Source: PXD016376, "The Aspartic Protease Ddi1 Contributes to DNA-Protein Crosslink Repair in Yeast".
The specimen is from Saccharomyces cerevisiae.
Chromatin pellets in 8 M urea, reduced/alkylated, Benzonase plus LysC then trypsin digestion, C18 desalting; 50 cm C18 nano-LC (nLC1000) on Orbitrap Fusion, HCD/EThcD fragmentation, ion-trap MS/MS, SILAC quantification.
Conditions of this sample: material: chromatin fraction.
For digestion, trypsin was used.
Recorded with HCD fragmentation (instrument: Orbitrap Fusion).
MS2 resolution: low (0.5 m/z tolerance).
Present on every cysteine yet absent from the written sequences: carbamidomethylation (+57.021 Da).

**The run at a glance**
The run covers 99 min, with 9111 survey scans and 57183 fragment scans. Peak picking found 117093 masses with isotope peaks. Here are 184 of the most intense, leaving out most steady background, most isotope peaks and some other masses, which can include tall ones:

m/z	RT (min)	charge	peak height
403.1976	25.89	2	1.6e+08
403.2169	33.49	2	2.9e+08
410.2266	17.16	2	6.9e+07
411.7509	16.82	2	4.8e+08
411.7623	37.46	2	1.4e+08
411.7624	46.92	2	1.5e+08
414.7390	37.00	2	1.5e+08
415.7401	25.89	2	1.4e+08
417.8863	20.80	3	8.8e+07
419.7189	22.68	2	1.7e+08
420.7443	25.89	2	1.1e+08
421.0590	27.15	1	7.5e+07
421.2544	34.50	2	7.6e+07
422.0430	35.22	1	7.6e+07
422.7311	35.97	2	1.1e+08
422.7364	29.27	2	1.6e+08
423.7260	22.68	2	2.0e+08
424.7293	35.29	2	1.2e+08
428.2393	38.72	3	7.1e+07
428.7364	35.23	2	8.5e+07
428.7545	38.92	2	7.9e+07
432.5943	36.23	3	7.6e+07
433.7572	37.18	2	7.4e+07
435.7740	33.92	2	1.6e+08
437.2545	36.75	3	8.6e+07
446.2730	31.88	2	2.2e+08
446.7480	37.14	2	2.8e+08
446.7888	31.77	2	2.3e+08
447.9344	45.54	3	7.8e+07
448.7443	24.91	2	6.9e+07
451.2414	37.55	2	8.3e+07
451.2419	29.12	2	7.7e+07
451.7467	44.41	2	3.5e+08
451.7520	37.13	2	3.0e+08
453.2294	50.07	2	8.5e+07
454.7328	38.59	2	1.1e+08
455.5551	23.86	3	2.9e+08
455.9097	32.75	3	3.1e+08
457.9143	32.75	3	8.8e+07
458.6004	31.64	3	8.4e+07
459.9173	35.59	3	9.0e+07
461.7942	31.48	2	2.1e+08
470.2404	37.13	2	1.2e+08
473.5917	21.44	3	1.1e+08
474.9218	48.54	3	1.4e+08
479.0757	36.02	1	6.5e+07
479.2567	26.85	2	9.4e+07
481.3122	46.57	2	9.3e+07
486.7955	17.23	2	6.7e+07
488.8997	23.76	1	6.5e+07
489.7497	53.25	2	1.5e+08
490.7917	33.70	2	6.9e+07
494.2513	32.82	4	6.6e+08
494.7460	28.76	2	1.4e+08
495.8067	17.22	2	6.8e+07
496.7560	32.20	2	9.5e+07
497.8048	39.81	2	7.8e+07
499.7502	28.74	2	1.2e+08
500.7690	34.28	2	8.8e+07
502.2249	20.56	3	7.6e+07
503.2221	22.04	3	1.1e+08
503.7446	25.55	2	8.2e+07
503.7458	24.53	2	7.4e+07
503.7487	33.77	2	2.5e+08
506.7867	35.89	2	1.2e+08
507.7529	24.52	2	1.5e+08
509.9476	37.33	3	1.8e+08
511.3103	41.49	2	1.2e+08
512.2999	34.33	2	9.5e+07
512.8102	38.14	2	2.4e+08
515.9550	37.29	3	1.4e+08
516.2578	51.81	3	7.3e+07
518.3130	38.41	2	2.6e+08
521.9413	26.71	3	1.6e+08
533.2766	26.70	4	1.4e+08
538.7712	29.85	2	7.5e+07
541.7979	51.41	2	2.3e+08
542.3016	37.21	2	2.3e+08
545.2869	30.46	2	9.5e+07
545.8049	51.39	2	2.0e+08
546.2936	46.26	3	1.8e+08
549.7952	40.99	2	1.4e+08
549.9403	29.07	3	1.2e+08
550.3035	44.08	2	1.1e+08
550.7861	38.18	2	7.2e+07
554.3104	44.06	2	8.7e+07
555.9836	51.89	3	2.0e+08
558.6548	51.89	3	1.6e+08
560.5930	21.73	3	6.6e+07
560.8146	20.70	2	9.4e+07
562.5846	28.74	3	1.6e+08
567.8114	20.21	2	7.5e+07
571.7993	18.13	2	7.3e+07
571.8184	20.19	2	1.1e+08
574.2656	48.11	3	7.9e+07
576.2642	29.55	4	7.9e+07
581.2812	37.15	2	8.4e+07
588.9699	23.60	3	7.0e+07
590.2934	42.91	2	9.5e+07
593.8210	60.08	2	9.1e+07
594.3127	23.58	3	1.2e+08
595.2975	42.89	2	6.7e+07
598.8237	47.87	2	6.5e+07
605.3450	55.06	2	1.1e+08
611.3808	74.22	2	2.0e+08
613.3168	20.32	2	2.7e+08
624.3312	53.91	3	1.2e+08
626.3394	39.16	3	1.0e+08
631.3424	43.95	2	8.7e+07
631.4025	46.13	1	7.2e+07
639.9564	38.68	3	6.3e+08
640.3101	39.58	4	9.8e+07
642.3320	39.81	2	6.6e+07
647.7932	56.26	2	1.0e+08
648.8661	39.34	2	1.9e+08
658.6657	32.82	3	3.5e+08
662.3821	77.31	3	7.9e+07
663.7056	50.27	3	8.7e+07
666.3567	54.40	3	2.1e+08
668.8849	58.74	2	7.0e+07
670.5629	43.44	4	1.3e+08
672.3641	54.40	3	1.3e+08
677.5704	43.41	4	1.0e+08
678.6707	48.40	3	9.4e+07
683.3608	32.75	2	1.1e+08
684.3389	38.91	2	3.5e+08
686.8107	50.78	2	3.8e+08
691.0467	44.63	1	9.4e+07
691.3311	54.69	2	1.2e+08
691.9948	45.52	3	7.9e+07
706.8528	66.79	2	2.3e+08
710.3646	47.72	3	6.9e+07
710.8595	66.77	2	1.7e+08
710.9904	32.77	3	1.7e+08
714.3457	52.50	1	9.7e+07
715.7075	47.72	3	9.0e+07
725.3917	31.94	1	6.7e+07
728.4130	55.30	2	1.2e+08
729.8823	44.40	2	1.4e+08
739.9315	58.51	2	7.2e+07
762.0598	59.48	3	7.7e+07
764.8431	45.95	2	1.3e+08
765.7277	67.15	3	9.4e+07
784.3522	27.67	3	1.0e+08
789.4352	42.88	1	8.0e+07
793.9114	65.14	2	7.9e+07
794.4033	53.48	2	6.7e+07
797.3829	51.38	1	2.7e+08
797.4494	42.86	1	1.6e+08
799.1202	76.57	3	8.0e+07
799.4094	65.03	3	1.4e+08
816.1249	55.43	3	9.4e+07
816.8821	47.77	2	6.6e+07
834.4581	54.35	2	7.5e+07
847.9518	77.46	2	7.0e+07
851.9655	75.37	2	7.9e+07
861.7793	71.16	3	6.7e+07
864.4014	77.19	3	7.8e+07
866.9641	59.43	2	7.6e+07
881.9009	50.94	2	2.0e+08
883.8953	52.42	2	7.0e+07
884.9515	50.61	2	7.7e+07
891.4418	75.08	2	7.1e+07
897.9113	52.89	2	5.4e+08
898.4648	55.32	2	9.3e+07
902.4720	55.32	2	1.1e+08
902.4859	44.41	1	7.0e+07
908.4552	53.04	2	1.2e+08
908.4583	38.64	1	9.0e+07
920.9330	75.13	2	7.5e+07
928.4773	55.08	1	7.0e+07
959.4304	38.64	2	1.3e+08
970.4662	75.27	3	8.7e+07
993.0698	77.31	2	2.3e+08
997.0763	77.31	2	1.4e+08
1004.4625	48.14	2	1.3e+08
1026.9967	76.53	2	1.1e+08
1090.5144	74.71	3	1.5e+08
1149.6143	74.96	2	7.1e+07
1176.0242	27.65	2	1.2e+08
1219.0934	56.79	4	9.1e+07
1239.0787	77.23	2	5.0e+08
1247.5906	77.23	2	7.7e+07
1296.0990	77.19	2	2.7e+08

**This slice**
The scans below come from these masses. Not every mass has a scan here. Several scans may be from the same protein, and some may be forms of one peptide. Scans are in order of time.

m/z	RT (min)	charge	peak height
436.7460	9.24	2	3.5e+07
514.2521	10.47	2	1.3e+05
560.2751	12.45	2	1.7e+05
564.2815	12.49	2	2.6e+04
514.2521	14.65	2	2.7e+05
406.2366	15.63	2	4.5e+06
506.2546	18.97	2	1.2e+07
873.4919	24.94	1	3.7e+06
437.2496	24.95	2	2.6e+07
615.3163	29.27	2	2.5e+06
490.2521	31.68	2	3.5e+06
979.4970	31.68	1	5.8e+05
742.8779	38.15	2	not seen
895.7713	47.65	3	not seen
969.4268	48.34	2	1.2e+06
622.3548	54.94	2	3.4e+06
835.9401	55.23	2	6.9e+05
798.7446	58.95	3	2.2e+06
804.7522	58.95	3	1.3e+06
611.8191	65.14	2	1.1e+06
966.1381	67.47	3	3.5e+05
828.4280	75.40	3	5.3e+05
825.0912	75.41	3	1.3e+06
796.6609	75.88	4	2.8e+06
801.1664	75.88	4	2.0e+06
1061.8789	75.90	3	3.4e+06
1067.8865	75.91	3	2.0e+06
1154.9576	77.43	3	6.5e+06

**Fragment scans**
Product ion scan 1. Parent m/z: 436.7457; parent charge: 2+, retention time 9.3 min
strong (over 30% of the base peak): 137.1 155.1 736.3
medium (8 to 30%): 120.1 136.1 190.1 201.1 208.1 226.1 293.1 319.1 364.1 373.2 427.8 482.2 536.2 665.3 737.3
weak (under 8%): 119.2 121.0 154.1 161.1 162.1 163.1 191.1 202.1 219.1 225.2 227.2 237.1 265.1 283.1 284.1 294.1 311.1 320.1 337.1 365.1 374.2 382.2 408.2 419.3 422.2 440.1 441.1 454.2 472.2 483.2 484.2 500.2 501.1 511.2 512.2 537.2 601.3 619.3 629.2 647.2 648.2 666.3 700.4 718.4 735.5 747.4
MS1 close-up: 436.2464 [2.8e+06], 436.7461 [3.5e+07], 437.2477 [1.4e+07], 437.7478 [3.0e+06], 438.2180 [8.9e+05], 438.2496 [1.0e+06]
Possible sequences:
1. K(+8.01)AEYFAK(+8.01) (prob. 99%)
Source protein: Large ribosomal subunit protein uL10 (RPP0, P05317)
Assignments: y1 (155.1), y2 (226.1), y3 (373.2), y4 (536.2), y5 (665.3), y6 (736.3), b2 (208.1), b3 (337.1), b4 (500.2), y1-H2O (137.1), b2-H2O (190.1), b3-H2O (319.1), b4-H2O (482.2), b5-H2O (629.2), b6-H2O (700.4), a4 (472.2), a5 (619.3), precursor-H2O(2+) (427.8), Imm-F (120.1), Imm-Y (136.1), y3 isotope (374.2), b4 isotope (501.1), y5 isotope (666.3), y6 isotope (737.3)

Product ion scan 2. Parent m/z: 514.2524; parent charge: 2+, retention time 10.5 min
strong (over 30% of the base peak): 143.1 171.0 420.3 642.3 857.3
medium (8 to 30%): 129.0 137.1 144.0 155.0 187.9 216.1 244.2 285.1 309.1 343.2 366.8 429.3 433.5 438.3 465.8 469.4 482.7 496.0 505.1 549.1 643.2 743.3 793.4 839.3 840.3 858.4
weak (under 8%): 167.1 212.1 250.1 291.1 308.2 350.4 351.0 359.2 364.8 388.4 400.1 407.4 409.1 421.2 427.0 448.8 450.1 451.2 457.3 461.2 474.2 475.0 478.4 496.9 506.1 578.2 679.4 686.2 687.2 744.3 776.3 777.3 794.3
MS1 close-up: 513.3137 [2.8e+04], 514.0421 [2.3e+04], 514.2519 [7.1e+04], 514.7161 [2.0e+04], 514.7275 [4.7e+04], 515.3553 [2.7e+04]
Possible sequences:
1. AVNTGM(+15.99)EPGK(+8.01) (prob. 99%)
Source protein: Large ribosomal subunit protein uL10 (RPP0, P05317)
Assignments: y1 (155.0), y2 (212.1), y3 (309.1), y4 (438.3), y6 (642.3), y7 (743.3), y8 (857.3), y8(2+) (429.3), b2 (171.0), b3 (285.1), y1-H2O (137.1), y3-H2O (291.1), y8-H2O (839.3), a2 (143.1), precursor-H2O(2+) (505.1), y6 isotope (643.2), y7 isotope (744.3), y8 isotope (858.4)

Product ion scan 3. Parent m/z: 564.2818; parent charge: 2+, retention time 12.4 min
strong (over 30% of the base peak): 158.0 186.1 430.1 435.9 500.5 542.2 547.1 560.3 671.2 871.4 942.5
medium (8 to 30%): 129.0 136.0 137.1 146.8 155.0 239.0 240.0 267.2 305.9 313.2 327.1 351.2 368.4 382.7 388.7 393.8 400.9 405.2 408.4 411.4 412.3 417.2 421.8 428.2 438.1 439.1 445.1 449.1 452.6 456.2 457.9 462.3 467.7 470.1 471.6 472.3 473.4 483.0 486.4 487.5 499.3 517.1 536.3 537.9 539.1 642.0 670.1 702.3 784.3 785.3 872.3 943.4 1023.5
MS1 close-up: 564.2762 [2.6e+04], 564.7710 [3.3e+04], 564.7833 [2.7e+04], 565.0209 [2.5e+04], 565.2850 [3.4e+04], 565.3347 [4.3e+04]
Possible sequences:
1. NAASIEHYSK(+8.01) (prob. 99%)
Source protein: Suppressor of yeast profilin deletion (SYP1, P25623)
Assignments: y1 (155.0), y3 (405.2), y4 (542.2), y5 (671.2), y6 (784.3), y7 (871.4), y8 (942.5), b2 (186.1), b3-H2O (239.0), b3-NH3 (240.0), b4-NH3 (327.1), a2 (158.0), Imm-Y (136.0), y7 isotope (872.3), y8 isotope (943.4)

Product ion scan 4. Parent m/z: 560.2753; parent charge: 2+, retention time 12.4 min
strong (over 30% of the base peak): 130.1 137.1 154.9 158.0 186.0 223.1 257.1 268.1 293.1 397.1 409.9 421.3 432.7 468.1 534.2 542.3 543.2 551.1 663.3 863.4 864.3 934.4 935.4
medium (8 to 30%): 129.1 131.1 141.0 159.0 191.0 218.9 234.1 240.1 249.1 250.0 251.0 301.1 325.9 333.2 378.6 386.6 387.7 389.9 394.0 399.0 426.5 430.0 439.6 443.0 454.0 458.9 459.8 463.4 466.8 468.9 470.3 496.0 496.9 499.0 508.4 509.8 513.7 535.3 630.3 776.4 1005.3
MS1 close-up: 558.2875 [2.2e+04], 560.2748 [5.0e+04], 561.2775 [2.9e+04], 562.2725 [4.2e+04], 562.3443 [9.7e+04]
Relative to scan 3, the neutral mass is about 8.01 Da lighter. The peaks in common include that scan's b2. Moved by the same mass: that scan's y3 to 397.1, y4 to 534.2, y5 to 663.3, y6 to 776.4, y7 to 863.4.
Possible sequences:
1. NAASIEHYSK (prob. 99%)
Source protein: Suppressor of yeast profilin deletion (SYP1, P25623)
Assignments: y2 (234.1), y3 (397.1), y4 (534.2), y5 (663.3), y6 (776.4), y7 (863.4), y7(2+) (432.7), y8 (934.4), y9 (1005.3), b2 (186.0), b3 (257.1), y1-H2O (129.1), b3-NH3 (240.1), a2 (158.0), precursor-H2O(2+) (551.1), y7 isotope (864.3), y8 isotope (935.4)

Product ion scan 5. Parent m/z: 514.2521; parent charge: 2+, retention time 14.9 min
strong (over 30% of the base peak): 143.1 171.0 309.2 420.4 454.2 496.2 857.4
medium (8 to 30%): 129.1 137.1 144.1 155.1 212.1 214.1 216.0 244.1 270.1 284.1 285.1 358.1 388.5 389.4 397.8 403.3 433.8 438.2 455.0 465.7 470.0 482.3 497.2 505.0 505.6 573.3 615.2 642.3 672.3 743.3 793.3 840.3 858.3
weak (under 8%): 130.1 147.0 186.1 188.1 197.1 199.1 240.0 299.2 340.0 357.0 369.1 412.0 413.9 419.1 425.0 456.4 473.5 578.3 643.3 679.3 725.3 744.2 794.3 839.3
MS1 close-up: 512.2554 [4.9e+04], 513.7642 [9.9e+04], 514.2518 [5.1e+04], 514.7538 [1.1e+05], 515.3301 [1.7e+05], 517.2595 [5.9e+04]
The same precursor as scan 2, but 4 min later. Shared peaks include scan 2's b3, y1, y2, y3, y4, y6, y7 and y8.
Possible sequences:
1. AVNTGM(+15.99)EPGK(+8.01) (prob. 99%)
Source protein: Large ribosomal subunit protein uL10 (RPP0, P05317)
Assignments: y1 (155.1), y2 (212.1), y3 (309.2), y4 (438.2), y6 (642.3), y7 (743.3), y8 (857.4), b2 (171.0), b3 (285.1), y1-H2O (137.1), y7-H2O (725.3), y8-H2O (839.3), y8-NH3 (840.3), b4-NH3 (369.1), b6-NH3 (573.3), a2 (143.1), a4 (358.1), y6 isotope (643.3), y7 isotope (744.2), y8 isotope (858.3)

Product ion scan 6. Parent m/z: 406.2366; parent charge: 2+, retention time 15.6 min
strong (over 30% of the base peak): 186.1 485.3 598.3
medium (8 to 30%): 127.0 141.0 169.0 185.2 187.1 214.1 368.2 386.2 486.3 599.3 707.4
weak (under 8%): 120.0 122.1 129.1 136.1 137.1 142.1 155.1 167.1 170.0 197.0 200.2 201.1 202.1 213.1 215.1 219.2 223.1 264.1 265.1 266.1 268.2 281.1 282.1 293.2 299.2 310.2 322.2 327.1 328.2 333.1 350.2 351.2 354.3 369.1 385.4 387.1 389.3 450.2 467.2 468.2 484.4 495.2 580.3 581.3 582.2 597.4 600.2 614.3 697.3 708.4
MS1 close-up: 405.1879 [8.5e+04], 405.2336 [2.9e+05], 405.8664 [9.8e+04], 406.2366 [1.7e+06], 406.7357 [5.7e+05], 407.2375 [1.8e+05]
Possible sequences:
1. NVIVSNR(+10.01) (prob. 99%)
Source protein: Large ribosomal subunit protein uL10 (RPP0, P05317)
Assignments: y1 (185.2), y3 (386.2), y4 (485.3), y5 (598.3), b2 (214.1), b3 (327.1), y1-H2O (167.1), y3-H2O (368.2), y4-H2O (467.2), y5-H2O (580.3), a2 (186.1), y3 isotope (387.1), y4 isotope (486.3), y5 isotope (599.3)

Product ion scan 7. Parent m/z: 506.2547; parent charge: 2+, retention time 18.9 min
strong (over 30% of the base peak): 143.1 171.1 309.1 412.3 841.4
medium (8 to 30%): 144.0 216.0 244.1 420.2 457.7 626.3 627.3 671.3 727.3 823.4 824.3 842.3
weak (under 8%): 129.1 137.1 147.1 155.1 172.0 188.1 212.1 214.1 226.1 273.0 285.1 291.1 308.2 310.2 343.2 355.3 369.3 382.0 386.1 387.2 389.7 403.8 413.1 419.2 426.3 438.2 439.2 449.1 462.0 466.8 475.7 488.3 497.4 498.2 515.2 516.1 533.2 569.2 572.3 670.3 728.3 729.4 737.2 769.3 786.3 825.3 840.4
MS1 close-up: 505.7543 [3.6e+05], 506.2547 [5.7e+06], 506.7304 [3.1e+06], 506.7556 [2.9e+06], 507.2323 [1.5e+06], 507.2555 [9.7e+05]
Relative to scan 5, this peptide measures about 15.99 Da lighter. Shared peaks include that scan's b2, b3, y1, y2, y3 and y4. Shifted by that mass: scan 5's y6 to 626.3, y7 to 727.3, y8 to 841.4.
Possible sequences:
1. AVNTGMEPGK(+8.01) (prob. 99%)
Source protein: Large ribosomal subunit protein uL10 (RPP0, P05317)
Assignments: y1 (155.1), y2 (212.1), y3 (309.1), y4 (438.2), y5 (569.2), y6 (626.3), y7 (727.3), y8 (841.4), b2 (171.1), b3 (285.1), b4 (386.1), y1-H2O (137.1), y3-H2O (291.1), y4-H2O (420.2), y8-H2O (823.4), y8-NH3 (824.3), y8-H2O(2+) (412.3), b5-NH3 (426.3), a2 (143.1), y4 isotope (439.2), y6 isotope (627.3), y7 isotope (728.3), y8-NH3 isotope (825.3), y8 isotope (842.3)

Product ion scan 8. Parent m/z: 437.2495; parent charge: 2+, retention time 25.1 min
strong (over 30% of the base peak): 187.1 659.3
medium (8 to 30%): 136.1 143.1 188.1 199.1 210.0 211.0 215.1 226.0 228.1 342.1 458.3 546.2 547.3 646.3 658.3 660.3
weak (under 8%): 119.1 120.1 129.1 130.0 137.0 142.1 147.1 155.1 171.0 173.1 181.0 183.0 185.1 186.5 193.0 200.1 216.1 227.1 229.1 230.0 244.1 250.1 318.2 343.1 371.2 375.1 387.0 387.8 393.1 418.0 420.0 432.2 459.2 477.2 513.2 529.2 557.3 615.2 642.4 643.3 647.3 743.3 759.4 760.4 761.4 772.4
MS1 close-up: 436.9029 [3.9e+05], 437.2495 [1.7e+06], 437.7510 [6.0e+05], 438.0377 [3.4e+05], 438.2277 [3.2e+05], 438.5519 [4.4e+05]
Possible sequences:
1. TLINNYK(+8.01) (prob. 95%)
Source protein: Large ribosomal subunit protein uL10 (RPP0, P05317) (or a close relative)
Assignments: y1 (155.1), y2 (318.2), y3 (432.2), y4 (546.2), y5 (659.3), y6 (772.4), b2 (215.1), y4-NH3 (529.2), a2 (187.1), Imm-Y (136.1), y5 isotope (660.3)

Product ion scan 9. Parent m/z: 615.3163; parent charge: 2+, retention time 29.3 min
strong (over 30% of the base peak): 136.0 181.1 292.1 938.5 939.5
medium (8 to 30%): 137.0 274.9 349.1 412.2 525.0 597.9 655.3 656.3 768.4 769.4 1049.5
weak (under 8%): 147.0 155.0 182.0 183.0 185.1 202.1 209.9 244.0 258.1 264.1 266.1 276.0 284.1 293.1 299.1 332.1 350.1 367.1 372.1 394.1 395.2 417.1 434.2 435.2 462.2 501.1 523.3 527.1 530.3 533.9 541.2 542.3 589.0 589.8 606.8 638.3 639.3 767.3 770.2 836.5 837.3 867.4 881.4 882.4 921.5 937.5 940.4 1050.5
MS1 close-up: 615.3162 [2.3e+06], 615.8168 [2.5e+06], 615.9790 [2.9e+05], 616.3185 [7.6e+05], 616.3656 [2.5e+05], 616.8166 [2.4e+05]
Possible sequences:
1. YQGLINEQEK(+8.01) (prob. 99%)
Source protein: Endoplasmic reticulum transmembrane protein 1 (YET1, P35723)
Assignments: y1 (155.0), y2 (284.1), y3 (412.2), y4 (541.2), y5 (655.3), y6 (768.4), y7 (881.4), y8 (938.5), b2 (292.1), b3 (349.1), b4 (462.2), y2-H2O (266.1), y3-H2O (394.1), y3-NH3 (395.2), y4-H2O (523.3), y5-NH3 (638.3), y8-NH3 (921.5), y9-NH3 (1049.5), y9-H2O(2+) (525.0), b2-NH3 (274.9), b3-NH3 (332.1), a2 (264.1), a4 (434.2), b3 isotope (350.1), y4 isotope (542.3), y5-NH3 isotope (639.3), y5 isotope (656.3), y6 isotope (769.4), y7 isotope (882.4), y8 isotope (939.5), y9-NH3 isotope (1050.5)

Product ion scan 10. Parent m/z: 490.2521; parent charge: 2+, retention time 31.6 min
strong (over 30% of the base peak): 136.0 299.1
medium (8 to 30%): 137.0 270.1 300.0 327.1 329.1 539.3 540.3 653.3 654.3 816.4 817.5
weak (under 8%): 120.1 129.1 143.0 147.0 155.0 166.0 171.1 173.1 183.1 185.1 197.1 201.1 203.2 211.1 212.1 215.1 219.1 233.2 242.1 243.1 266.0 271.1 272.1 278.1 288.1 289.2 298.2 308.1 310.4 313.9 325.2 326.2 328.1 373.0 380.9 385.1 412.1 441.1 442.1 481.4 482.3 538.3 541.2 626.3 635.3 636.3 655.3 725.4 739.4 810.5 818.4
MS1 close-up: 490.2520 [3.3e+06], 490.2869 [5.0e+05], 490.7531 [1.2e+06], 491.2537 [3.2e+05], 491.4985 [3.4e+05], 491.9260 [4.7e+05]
Possible sequences:
1. YYNPISSK(+8.01) (prob. 99%)
Source protein: Plasma membrane-associated coenzyme Q6 reductase PGA3 (PGA3, Q12746)
Assignments: y1 (155.0), y2 (242.1), y3 (329.1), y4 (442.1), y5 (539.3), y5(2+) (270.1), y6 (653.3), y7 (816.4), b2 (327.1), b3 (441.1), b4 (538.3), y6-H2O (635.3), y6-NH3 (636.3), a2 (299.1), y5 isotope (540.3)

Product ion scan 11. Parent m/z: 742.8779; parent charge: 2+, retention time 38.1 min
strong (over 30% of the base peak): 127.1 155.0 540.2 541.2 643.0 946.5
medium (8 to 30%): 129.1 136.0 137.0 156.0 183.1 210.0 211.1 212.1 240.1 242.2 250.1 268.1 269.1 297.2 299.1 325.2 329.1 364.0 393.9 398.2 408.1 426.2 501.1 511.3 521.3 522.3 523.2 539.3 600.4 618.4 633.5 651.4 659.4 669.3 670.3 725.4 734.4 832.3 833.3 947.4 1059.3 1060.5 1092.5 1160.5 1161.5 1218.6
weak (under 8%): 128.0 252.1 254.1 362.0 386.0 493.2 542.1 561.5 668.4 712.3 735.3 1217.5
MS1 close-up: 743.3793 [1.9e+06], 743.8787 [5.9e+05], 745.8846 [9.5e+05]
Possible sequences:
1. GPIGTLNYEPNSSK(+8.01) (prob. 99%)
Source protein: Plasma membrane-associated coenzyme Q6 reductase PGA3 (PGA3, Q12746)
Assignments: y2 (242.2), y3 (329.1), y5 (540.2), y6 (669.3), y7 (832.3), y8 (946.5), y9 (1059.3), y10 (1160.5), y11 (1217.5), b3 (268.1), b4 (325.2), b5 (426.2), b6 (539.3), y5-NH3 (523.2), b3-H2O (250.1), b6-H2O (521.3), a2 (127.1), a3 (240.1), a4 (297.2), a5 (398.2), a6 (511.3), b2-H2O or y1-H2O (137.0), b2 or y1 (155.0), Imm-Y (136.0), y5 isotope (541.2), y7 isotope (833.3), y9 isotope (1060.5)

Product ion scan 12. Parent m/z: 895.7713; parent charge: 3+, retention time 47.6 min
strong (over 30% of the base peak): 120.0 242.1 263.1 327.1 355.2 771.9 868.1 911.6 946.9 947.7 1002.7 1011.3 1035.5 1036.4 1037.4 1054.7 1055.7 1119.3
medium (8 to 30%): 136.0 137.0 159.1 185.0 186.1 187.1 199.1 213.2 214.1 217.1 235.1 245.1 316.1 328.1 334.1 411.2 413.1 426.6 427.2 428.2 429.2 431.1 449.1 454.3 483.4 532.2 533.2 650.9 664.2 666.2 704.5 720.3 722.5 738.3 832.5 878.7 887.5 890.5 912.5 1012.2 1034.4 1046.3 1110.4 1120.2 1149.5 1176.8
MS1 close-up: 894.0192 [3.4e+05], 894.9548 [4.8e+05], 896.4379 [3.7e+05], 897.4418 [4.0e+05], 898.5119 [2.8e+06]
Possible sequences:
1. FDADESQASASAVTDR(+10.01)QDDVLVISK(+8.01) (prob. 99%)
Source protein: U3 small nucleolar RNA-associated protein 16 (BUD21, Q08492)
Assignments: y2 (242.1), y3 (355.2), y4 (454.3), y6 (666.2), y15(2+) (832.5), y16(2+) (868.1), y17(2+) (911.6), y18(2+) (946.9), y19(2+) (1011.3), y20(2+) (1054.7), y21(2+) (1119.3), y22(2+) (1176.8), b2 (263.1), b3 (334.1), b4 (449.1), y1-H2O (137.0), b2-H2O (245.1), b3-H2O (316.1), b4-H2O (431.1), a2 (235.1), Imm-F (120.0)

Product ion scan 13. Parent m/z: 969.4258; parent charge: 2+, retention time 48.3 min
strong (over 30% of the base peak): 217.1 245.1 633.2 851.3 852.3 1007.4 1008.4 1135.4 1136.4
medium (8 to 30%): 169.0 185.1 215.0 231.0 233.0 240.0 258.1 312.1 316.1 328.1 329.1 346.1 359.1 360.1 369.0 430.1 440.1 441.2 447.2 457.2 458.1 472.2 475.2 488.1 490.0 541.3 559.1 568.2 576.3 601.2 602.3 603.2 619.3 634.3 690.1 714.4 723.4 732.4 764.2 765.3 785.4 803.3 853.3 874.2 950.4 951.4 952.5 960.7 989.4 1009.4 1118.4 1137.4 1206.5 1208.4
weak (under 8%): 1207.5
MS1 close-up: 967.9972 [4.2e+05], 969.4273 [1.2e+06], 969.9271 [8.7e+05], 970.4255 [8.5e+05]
Possible sequences:
1. IMTEQEAQGVSMGEMMR(+10.01) (prob. 99%)
Source protein: Polyamine transporter 3 (TPO3, Q06451)
Assignments: y1 (185.1), y2 (316.1), y3 (447.2), y4 (576.3), y5 (633.2), y6 (764.2), y7 (851.3), y8 (950.4), y9 (1007.4), y10 (1135.4), y10(2+) (568.2), y11 (1206.5), b2 (245.1), b3 (346.1), b4 (475.2), b5 (603.2), b7 (803.3), y3-NH3 (430.1), y9-H2O (989.4), y10-NH3 (1118.4), b3-H2O (328.1), b4-H2O (457.2), a2 (217.1), b6 or y13(2+) (732.4), y5 isotope (634.3), y6 isotope (765.3), y7 isotope (852.3), y8 isotope (951.4), y9 isotope (1008.4), y10 isotope (1136.4), y11 isotope (1207.5)

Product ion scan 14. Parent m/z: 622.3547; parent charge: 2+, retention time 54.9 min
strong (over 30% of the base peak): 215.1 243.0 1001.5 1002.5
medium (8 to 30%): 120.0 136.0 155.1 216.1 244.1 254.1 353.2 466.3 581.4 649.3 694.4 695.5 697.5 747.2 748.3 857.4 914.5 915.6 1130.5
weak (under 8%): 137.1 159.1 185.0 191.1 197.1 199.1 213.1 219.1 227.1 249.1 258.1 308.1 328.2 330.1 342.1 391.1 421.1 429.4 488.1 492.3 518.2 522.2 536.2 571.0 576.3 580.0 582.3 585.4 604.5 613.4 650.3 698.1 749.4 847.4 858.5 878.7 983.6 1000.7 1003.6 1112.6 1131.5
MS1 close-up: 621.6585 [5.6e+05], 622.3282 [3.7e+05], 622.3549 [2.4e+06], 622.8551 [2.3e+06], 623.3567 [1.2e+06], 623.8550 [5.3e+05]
Possible sequences:
1. LESGYLDLVVK(+8.01) (prob. 99%)
Source protein: Plasma membrane-associated coenzyme Q6 reductase PGA3 (PGA3, Q12746)
Assignments: y1 (155.1), y2 (254.1), y3 (353.2), y4 (466.3), y5 (581.4), y6 (694.4), y7 (857.4), y7(2+) (429.4), y8 (914.5), y9 (1001.5), y10 (1130.5), b2 (243.0), b3 (330.1), y9-H2O (983.6), y10-H2O (1112.6), a2 (215.1), a5 (522.2), precursor-H2O(2+) (613.4), Imm-Y (136.0), y5 isotope (582.3), y6 isotope (695.5), y7 isotope (858.5), y8 isotope (915.6), y9 isotope (1002.5), y10 isotope (1131.5)

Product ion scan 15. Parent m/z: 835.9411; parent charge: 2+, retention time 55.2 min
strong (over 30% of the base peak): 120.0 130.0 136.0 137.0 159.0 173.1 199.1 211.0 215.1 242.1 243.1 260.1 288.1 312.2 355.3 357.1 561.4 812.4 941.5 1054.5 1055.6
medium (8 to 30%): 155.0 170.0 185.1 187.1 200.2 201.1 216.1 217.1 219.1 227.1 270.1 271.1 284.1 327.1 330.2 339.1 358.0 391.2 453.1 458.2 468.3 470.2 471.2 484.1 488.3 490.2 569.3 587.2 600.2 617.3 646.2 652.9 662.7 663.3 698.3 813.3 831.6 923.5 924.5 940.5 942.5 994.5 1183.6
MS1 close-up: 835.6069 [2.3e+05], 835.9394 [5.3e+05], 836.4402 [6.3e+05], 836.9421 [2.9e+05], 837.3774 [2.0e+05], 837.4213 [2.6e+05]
Possible sequences:
1. WTSLELEDQTIISK(+8.01) (prob. 99%)
Source protein: Plasma membrane-associated coenzyme Q6 reductase PGA3 (PGA3, Q12746)
Assignments: y1 (155.0), y2 (242.1), y3 (355.3), y4 (468.3), y5 (569.3), y7 (812.4), y8 (941.5), y9 (1054.5), y10 (1183.6), b2 (288.1), b4 (488.3), b5 (617.3), y8-H2O (923.5), b2-H2O (270.1), b3-H2O (357.1), b4-H2O (470.2), a2 (260.1), b3-H2O isotope (358.0), y7 isotope (813.3), y8 isotope (942.5), y9 isotope (1055.6)

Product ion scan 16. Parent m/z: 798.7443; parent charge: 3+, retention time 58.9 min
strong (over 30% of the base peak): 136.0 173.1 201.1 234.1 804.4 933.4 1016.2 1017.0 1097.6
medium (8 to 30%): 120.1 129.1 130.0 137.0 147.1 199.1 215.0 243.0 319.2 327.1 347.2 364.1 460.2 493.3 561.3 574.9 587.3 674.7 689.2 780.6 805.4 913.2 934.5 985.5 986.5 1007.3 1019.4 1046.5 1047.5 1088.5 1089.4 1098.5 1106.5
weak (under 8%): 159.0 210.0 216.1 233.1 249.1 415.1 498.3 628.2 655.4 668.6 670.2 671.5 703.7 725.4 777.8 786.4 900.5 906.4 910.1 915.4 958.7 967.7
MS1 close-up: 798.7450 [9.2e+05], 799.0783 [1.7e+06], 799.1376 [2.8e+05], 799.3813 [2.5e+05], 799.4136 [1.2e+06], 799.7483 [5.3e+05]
Possible sequences:
1. SLYPDRWTSLELEDQTIISK (prob. 99%)
Source protein: Plasma membrane-associated coenzyme Q6 reductase PGA3 (PGA3, Q12746)
Assignments: y1 (147.1), y2 (234.1), y3 (347.2), y4 (460.2), y5 (561.3), y6 (689.2), y7 (804.4), y8 (933.4), y9 (1046.5), y15(2+) (910.1), y16(2+) (967.7), y17(2+) (1016.2), y18(2+) (1097.6), b2 (201.1), b3 (364.1), b8 (1019.4), b9 (1106.5), b11(2+) (674.7), y1-H2O (129.1), y1-NH3 (130.0), y6-H2O (671.5), y7-H2O (786.4), y8-H2O (915.4), b7-H2O (900.5), a2 (173.1), b9-H2O or y18-H2O(2+) (1088.5), Imm-Y (136.0), Imm-W (159.0), y7 isotope (805.4), y8 isotope (934.5), y9 isotope (1047.5)

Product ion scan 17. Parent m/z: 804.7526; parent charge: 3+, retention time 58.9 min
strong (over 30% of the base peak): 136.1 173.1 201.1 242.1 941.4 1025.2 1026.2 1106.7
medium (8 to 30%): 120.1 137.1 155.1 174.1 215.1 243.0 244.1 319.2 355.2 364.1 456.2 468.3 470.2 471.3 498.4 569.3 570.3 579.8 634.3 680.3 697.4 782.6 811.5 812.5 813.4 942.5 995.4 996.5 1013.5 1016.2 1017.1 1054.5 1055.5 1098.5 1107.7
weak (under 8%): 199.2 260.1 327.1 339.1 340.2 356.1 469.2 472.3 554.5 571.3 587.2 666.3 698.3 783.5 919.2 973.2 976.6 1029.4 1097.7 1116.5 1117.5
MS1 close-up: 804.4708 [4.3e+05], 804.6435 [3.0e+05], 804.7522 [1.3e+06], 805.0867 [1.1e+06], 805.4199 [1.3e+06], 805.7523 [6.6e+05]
Compared with scan 16, this peptide measures about 18.02 Da heavier. Shared peaks include that scan's b2 and b3. Shifted by that mass, divided by the ion's charge: that scan's y15(2+) to 919.2, y16(2+) to 976.6, y17(2+) to 1025.2, y18(2+) to 1106.7.
Possible sequences:
1. SLYPDR(+10.01)WTSLELEDQTIISK(+8.01) (prob. 99%)
Source protein: Plasma membrane-associated coenzyme Q6 reductase PGA3 (PGA3, Q12746)
Assignments: y1 (155.1), y2 (242.1), y3 (355.2), y4 (468.3), y5 (569.3), y6 (697.4), y7 (812.5), y8 (941.4), y8(2+) (471.3), y9 (1054.5), y15(2+) (919.2), y16(2+) (976.6), y17(2+) (1025.2), y18(2+) (1106.7), b2 (201.1), b3 (364.1), b9 (1116.5), y17-H2O(2+) (1016.2), y18-H2O(2+) (1097.7), b9-H2O (1098.5), a2 (173.1), b11(2+) or y6-NH3 (680.3), Imm-Y (136.1), y3 isotope (356.1), y5 isotope (570.3), y8 isotope (942.5), y9 isotope (1055.5)

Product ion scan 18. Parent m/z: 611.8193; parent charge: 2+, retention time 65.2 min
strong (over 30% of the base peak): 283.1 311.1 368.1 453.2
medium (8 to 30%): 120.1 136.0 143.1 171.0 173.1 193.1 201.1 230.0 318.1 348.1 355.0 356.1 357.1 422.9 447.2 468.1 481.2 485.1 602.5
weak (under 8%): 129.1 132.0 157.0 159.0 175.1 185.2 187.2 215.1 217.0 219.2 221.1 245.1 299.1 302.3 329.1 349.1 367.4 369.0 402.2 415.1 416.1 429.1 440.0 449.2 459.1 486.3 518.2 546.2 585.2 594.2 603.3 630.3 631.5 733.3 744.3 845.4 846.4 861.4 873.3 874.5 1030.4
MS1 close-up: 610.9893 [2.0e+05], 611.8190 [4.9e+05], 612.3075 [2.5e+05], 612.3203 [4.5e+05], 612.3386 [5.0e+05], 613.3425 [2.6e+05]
Possible sequences:
1. SLFVVGVDNVSS (prob. 75%)
Source protein: Large ribosomal subunit protein uL10 (RPP0, P05317), if the peptide is right
Assignments: y2 (193.1), b2 (201.1), b3 (348.1), b4 (447.2), b5 (546.2), b10 (1030.4), y2-H2O (175.1), b4-H2O (429.1), b6-H2O (585.2), a2 (173.1), a5 (518.2), Imm-F (120.1)

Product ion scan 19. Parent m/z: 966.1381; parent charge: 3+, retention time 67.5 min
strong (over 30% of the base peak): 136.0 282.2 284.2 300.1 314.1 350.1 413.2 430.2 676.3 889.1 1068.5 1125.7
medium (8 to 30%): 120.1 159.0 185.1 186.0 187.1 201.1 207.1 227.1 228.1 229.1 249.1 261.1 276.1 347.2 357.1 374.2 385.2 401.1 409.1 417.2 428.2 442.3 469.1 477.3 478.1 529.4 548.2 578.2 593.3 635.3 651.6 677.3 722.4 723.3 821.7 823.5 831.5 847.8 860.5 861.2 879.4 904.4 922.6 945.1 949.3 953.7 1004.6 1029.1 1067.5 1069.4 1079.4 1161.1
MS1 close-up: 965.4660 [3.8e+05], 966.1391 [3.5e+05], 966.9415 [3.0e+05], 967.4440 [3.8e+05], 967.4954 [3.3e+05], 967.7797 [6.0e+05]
Possible sequences:
1. VSLLYANETEN(+0.98)DILLKDELDEMAEK (prob. 90%)
2. VSLLYAN(+0.98)ETENDILLKDELDEMAEK (prob. 5%)
These differ only in where the modification sits.
Source protein: Plasma membrane-associated coenzyme Q6 reductase PGA3 (PGA3, Q12746)
Assignments, assuming the first: y2 (276.1), y3 (347.2), y6 (722.4), y9 (1079.4), y14(2+) (831.5), y15(2+) (889.1), y16(2+) (953.7), y18(2+) (1068.5), y19(2+) (1125.7), y20(2+) (1161.1), b2 (187.1), b3 (300.1), b4 (413.2), b3-H2O (282.2), a4 (385.2), Imm-Y (136.0)

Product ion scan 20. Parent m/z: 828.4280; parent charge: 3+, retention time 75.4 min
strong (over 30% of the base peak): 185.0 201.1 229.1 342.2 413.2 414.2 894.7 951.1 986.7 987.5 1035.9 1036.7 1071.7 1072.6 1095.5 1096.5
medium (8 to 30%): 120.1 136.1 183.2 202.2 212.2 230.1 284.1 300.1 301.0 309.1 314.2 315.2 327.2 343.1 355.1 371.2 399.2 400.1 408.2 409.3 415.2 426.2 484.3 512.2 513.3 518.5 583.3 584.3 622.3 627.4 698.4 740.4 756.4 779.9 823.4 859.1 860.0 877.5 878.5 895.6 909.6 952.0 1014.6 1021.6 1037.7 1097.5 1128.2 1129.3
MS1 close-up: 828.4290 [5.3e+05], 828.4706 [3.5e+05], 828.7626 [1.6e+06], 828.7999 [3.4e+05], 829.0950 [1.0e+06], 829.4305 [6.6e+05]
Possible sequences:
1. DLLAVAIAASYHYPEIEDLVDR(+10.01) (prob. 99%)
Source protein: Large ribosomal subunit protein uL10 (RPP0, P05317)
Assignments: y1 (185.0), y2 (300.1), y3 (399.2), y6 (756.4), y9 (1095.5), y11(2+) (698.4), y12(2+) (779.9), y13(2+) (823.4), y14(2+) (859.1), y15(2+) (894.7), y16(2+) (951.1), y18(2+) (1035.9), y19(2+) (1071.7), y20(2+) (1128.2), b2 (229.1), b3 (342.2), b4 (413.2), b6 (583.3), a2 (201.1), a5 (484.3), a3 or y5(2+) (314.2), y4 or b5 (512.2), y17(2+) or b18(2+) (986.7), Imm-Y (136.1), y9 isotope (1096.5)

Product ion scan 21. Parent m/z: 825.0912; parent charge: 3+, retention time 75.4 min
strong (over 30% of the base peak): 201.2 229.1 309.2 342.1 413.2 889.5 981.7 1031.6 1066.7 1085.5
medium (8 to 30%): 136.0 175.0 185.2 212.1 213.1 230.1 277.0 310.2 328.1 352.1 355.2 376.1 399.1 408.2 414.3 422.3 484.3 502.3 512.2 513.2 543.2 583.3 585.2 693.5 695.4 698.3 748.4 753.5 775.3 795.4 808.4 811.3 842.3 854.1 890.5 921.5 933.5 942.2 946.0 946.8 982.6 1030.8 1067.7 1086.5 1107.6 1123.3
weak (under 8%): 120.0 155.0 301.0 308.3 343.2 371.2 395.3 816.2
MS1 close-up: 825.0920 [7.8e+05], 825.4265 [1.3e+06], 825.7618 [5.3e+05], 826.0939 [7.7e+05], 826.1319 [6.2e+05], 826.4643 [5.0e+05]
Against scan 20, this peptide measures about 10.01 Da lighter. Shared peaks include scan 20's b2, b3, b4 and b6. Shifted by that mass, divided by the ion's charge: that scan's y1 to 175.0, y9 to 1085.5, y11(2+) to 693.5, y12(2+) to 775.3, y14(2+) to 854.1.
Possible sequences:
1. DLLAVAIAASYHYPEIEDLVDR (prob. 99%)
Source protein: Large ribosomal subunit protein uL10 (RPP0, P05317)
Assignments: y1 (175.0), y4 (502.3), y5(2+) (309.2), y9 (1085.5), y9(2+) (543.2), y11(2+) (693.5), y12(2+) (775.3), y14(2+) (854.1), y15(2+) (889.5), y16(2+) (946.0), y17(2+) (981.7), y18(2+) (1030.8), y19(2+) (1066.7), y20(2+) (1123.3), b2 (229.1), b3 (342.1), b4 (413.2), b5 (512.2), b6 (583.3), y3-H2O (371.2), b4-H2O (395.3), a2 (201.2), y4-H2O or a5 (484.3), Imm-Y (136.0), b4 isotope (414.3), y9 isotope (1086.5)

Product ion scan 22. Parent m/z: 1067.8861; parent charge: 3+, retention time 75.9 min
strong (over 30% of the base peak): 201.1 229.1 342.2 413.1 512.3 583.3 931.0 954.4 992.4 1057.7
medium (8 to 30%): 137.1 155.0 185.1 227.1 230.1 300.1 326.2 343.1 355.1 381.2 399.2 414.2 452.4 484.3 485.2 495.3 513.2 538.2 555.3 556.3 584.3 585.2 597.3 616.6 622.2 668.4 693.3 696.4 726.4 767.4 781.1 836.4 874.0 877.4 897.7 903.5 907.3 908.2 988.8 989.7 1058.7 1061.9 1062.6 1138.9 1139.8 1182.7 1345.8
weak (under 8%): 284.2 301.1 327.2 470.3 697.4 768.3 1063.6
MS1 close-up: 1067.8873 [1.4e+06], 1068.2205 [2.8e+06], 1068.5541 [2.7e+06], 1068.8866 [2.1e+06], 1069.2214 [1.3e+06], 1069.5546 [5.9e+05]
Relative to scan 20, this peptide measures about 718.37 Da heavier. Recurring here: that scan's b2, b3, b4 and b6. Shifted by that mass, divided by the ion's charge: that scan's y1 to 903.5 (y7 here), y11(2+) to 1057.7 (y17(2+) here), y12(2+) to 1138.9 (y18(2+) here), y13(2+) to 1182.7 (y19(2+) here).
Possible sequences:
1. DLLAVAIAASYHYPEIEDLVDR(+10.01)IENPEK(+8.01) (prob. 99%)
Source protein: Large ribosomal subunit protein uL10 (RPP0, P05317)
Assignments: y1 (155.0), y2 (284.2), y3 (381.2), y4 (495.3), y7 (903.5), y7(2+) (452.4), y15(2+) (907.3), y17(2+) (1057.7), y18(2+) (1138.9), y19(2+) (1182.7), y22(3+) (874.0), y25(3+) (954.4), b2 (229.1), b3 (342.2), b4 (413.1), b5 (512.3), b6 (583.3), b7 (696.4), b8 (767.4), y1-H2O (137.1), a2 (201.1), a5 (484.3), a6 (555.3), a7 (668.4), y23(2+) or y11 (1345.8), precursor-H2O(3+) (1061.9), b4 isotope (414.2), b5 isotope (513.2), b6 isotope (584.3), b7 isotope (697.4)

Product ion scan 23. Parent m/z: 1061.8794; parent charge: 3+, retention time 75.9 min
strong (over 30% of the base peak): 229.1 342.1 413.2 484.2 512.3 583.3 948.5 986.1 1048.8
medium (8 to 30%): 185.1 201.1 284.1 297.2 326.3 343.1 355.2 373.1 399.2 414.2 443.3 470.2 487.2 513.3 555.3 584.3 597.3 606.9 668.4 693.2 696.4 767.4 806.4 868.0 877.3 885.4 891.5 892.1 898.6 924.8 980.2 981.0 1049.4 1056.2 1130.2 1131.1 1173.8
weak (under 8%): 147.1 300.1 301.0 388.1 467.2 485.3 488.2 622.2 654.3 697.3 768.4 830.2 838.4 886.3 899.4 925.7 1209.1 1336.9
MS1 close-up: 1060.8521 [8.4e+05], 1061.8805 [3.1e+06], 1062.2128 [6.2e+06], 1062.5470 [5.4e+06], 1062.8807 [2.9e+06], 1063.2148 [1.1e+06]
Against scan 21, this peptide measures about 710.36 Da heavier. Shared peaks include scan 21's b2, b3, b4, b5 and b6. Moved by the same mass, divided by the ion's charge: scan 21's y1 to 885.4 (y7 here), y9(2+) to 898.6 (y15(2+) here), y11(2+) to 1048.8 (y17(2+) here), y12(2+) to 1130.2 (y18(2+) here), y14(2+) to 1209.1 (y20(2+) here).
Possible sequences:
1. DLLAVAIAASYHYPEIEDLVDRIENPEK (prob. 99%)
Source protein: Large ribosomal subunit protein uL10 (RPP0, P05317)
Assignments: y1 (147.1), y3 (373.1), y4 (487.2), y7 (885.4), y7(2+) (443.3), y10(2+) (606.9), y15(2+) (898.6), y16(2+) (980.2), y17(2+) (1048.8), y18(2+) (1130.2), y19(2+) (1173.8), y20(2+) (1209.1), y20(3+) (806.4), y21(3+) (830.2), y22(3+) (868.0), y23(2+) (1336.9), y23(3+) (891.5), y24(3+) (924.8), y25(3+) (948.5), y26(3+) (986.1), b2 (229.1), b3 (342.1), b4 (413.2), b5 (512.3), b6 (583.3), b7 (696.4), b8 (767.4), b9 (838.4), y3-H2O (355.2), y4-NH3 (470.2), a2 (201.1), a5 (484.2), a6 (555.3), a7 (668.4), precursor-H2O(3+) (1056.2), b4 isotope (414.2), b5 isotope (513.3), b6 isotope (584.3), b7 isotope (697.3), b8 isotope (768.4), y7 isotope (886.3)

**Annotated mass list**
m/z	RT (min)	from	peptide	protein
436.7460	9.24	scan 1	K(+8.01)AEYFAK(+8.01)	RPP0
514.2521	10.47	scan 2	AVNTGM(+15.99)EPGK(+8.01)	RPP0
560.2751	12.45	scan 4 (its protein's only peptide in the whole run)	NAASIEHYSK	SYP1 (rests on one peptide)
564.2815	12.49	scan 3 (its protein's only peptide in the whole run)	NAASIEHYSK(+8.01)	SYP1 (rests on one peptide)
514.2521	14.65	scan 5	AVNTGM(+15.99)EPGK(+8.01)	RPP0
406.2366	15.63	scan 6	NVIVSNR(+10.01)	RPP0
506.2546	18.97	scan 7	AVNTGMEPGK(+8.01)	RPP0
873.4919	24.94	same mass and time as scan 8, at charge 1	TLINNYK(+8.01)	RPP0 (or a close relative)
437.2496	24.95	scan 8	TLINNYK(+8.01)	RPP0 (or a close relative)
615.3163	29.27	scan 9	YQGLINEQEK(+8.01)	YET1
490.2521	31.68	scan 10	YYNPISSK(+8.01)	PGA3
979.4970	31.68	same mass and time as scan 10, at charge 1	YYNPISSK(+8.01)	PGA3
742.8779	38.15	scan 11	GPIGTLNYEPNSSK(+8.01)	PGA3
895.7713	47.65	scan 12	FDADESQASASAVTDR(+10.01)QDDVLVISK(+8.01)	BUD21
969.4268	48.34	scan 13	IMTEQEAQGVSMGEMMR(+10.01)	TPO3
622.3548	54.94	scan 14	LESGYLDLVVK(+8.01)	PGA3
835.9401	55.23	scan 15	WTSLELEDQTIISK(+8.01)	PGA3
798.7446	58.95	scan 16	SLYPDRWTSLELEDQTIISK	PGA3
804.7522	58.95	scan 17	SLYPDR(+10.01)WTSLELEDQTIISK(+8.01)	PGA3
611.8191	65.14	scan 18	SLFVVGVDNVSS (uncertain)	RPP0, if the peptide is right
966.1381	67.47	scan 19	VSLLYANETEN(+0.98)DILLKDELDEMAEK (site uncertain)	PGA3
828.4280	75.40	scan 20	DLLAVAIAASYHYPEIEDLVDR(+10.01)	RPP0
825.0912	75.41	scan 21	DLLAVAIAASYHYPEIEDLVDR	RPP0
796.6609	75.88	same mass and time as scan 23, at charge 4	DLLAVAIAASYHYPEIEDLVDRIENPEK	RPP0
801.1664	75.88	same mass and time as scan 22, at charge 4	DLLAVAIAASYHYPEIEDLVDR(+10.01)IENPEK(+8.01)	RPP0
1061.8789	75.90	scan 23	DLLAVAIAASYHYPEIEDLVDRIENPEK	RPP0
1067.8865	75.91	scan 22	DLLAVAIAASYHYPEIEDLVDR(+10.01)IENPEK(+8.01)	RPP0
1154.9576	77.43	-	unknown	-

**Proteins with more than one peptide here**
- Scans 1, 2, 5, 6, 7, 8, 20, 21, 22 and 23: 6 peptides of Large ribosomal subunit protein uL10 (RPP0, P05317). These scans cover residues 8-14, 98-104, 123-132 and 238-272 of its 312 residues. 1 of the peptides could also come from a close relative. Scan 18 may belong here too.
- Scans 10, 11, 14, 15, 16, 17 and 19: 6 peptides of Plasma membrane-associated coenzyme Q6 reductase PGA3 (PGA3, Q12746). These scans cover residues 66-85, 123-141, 165-178 and 209-233 of its 312 residues.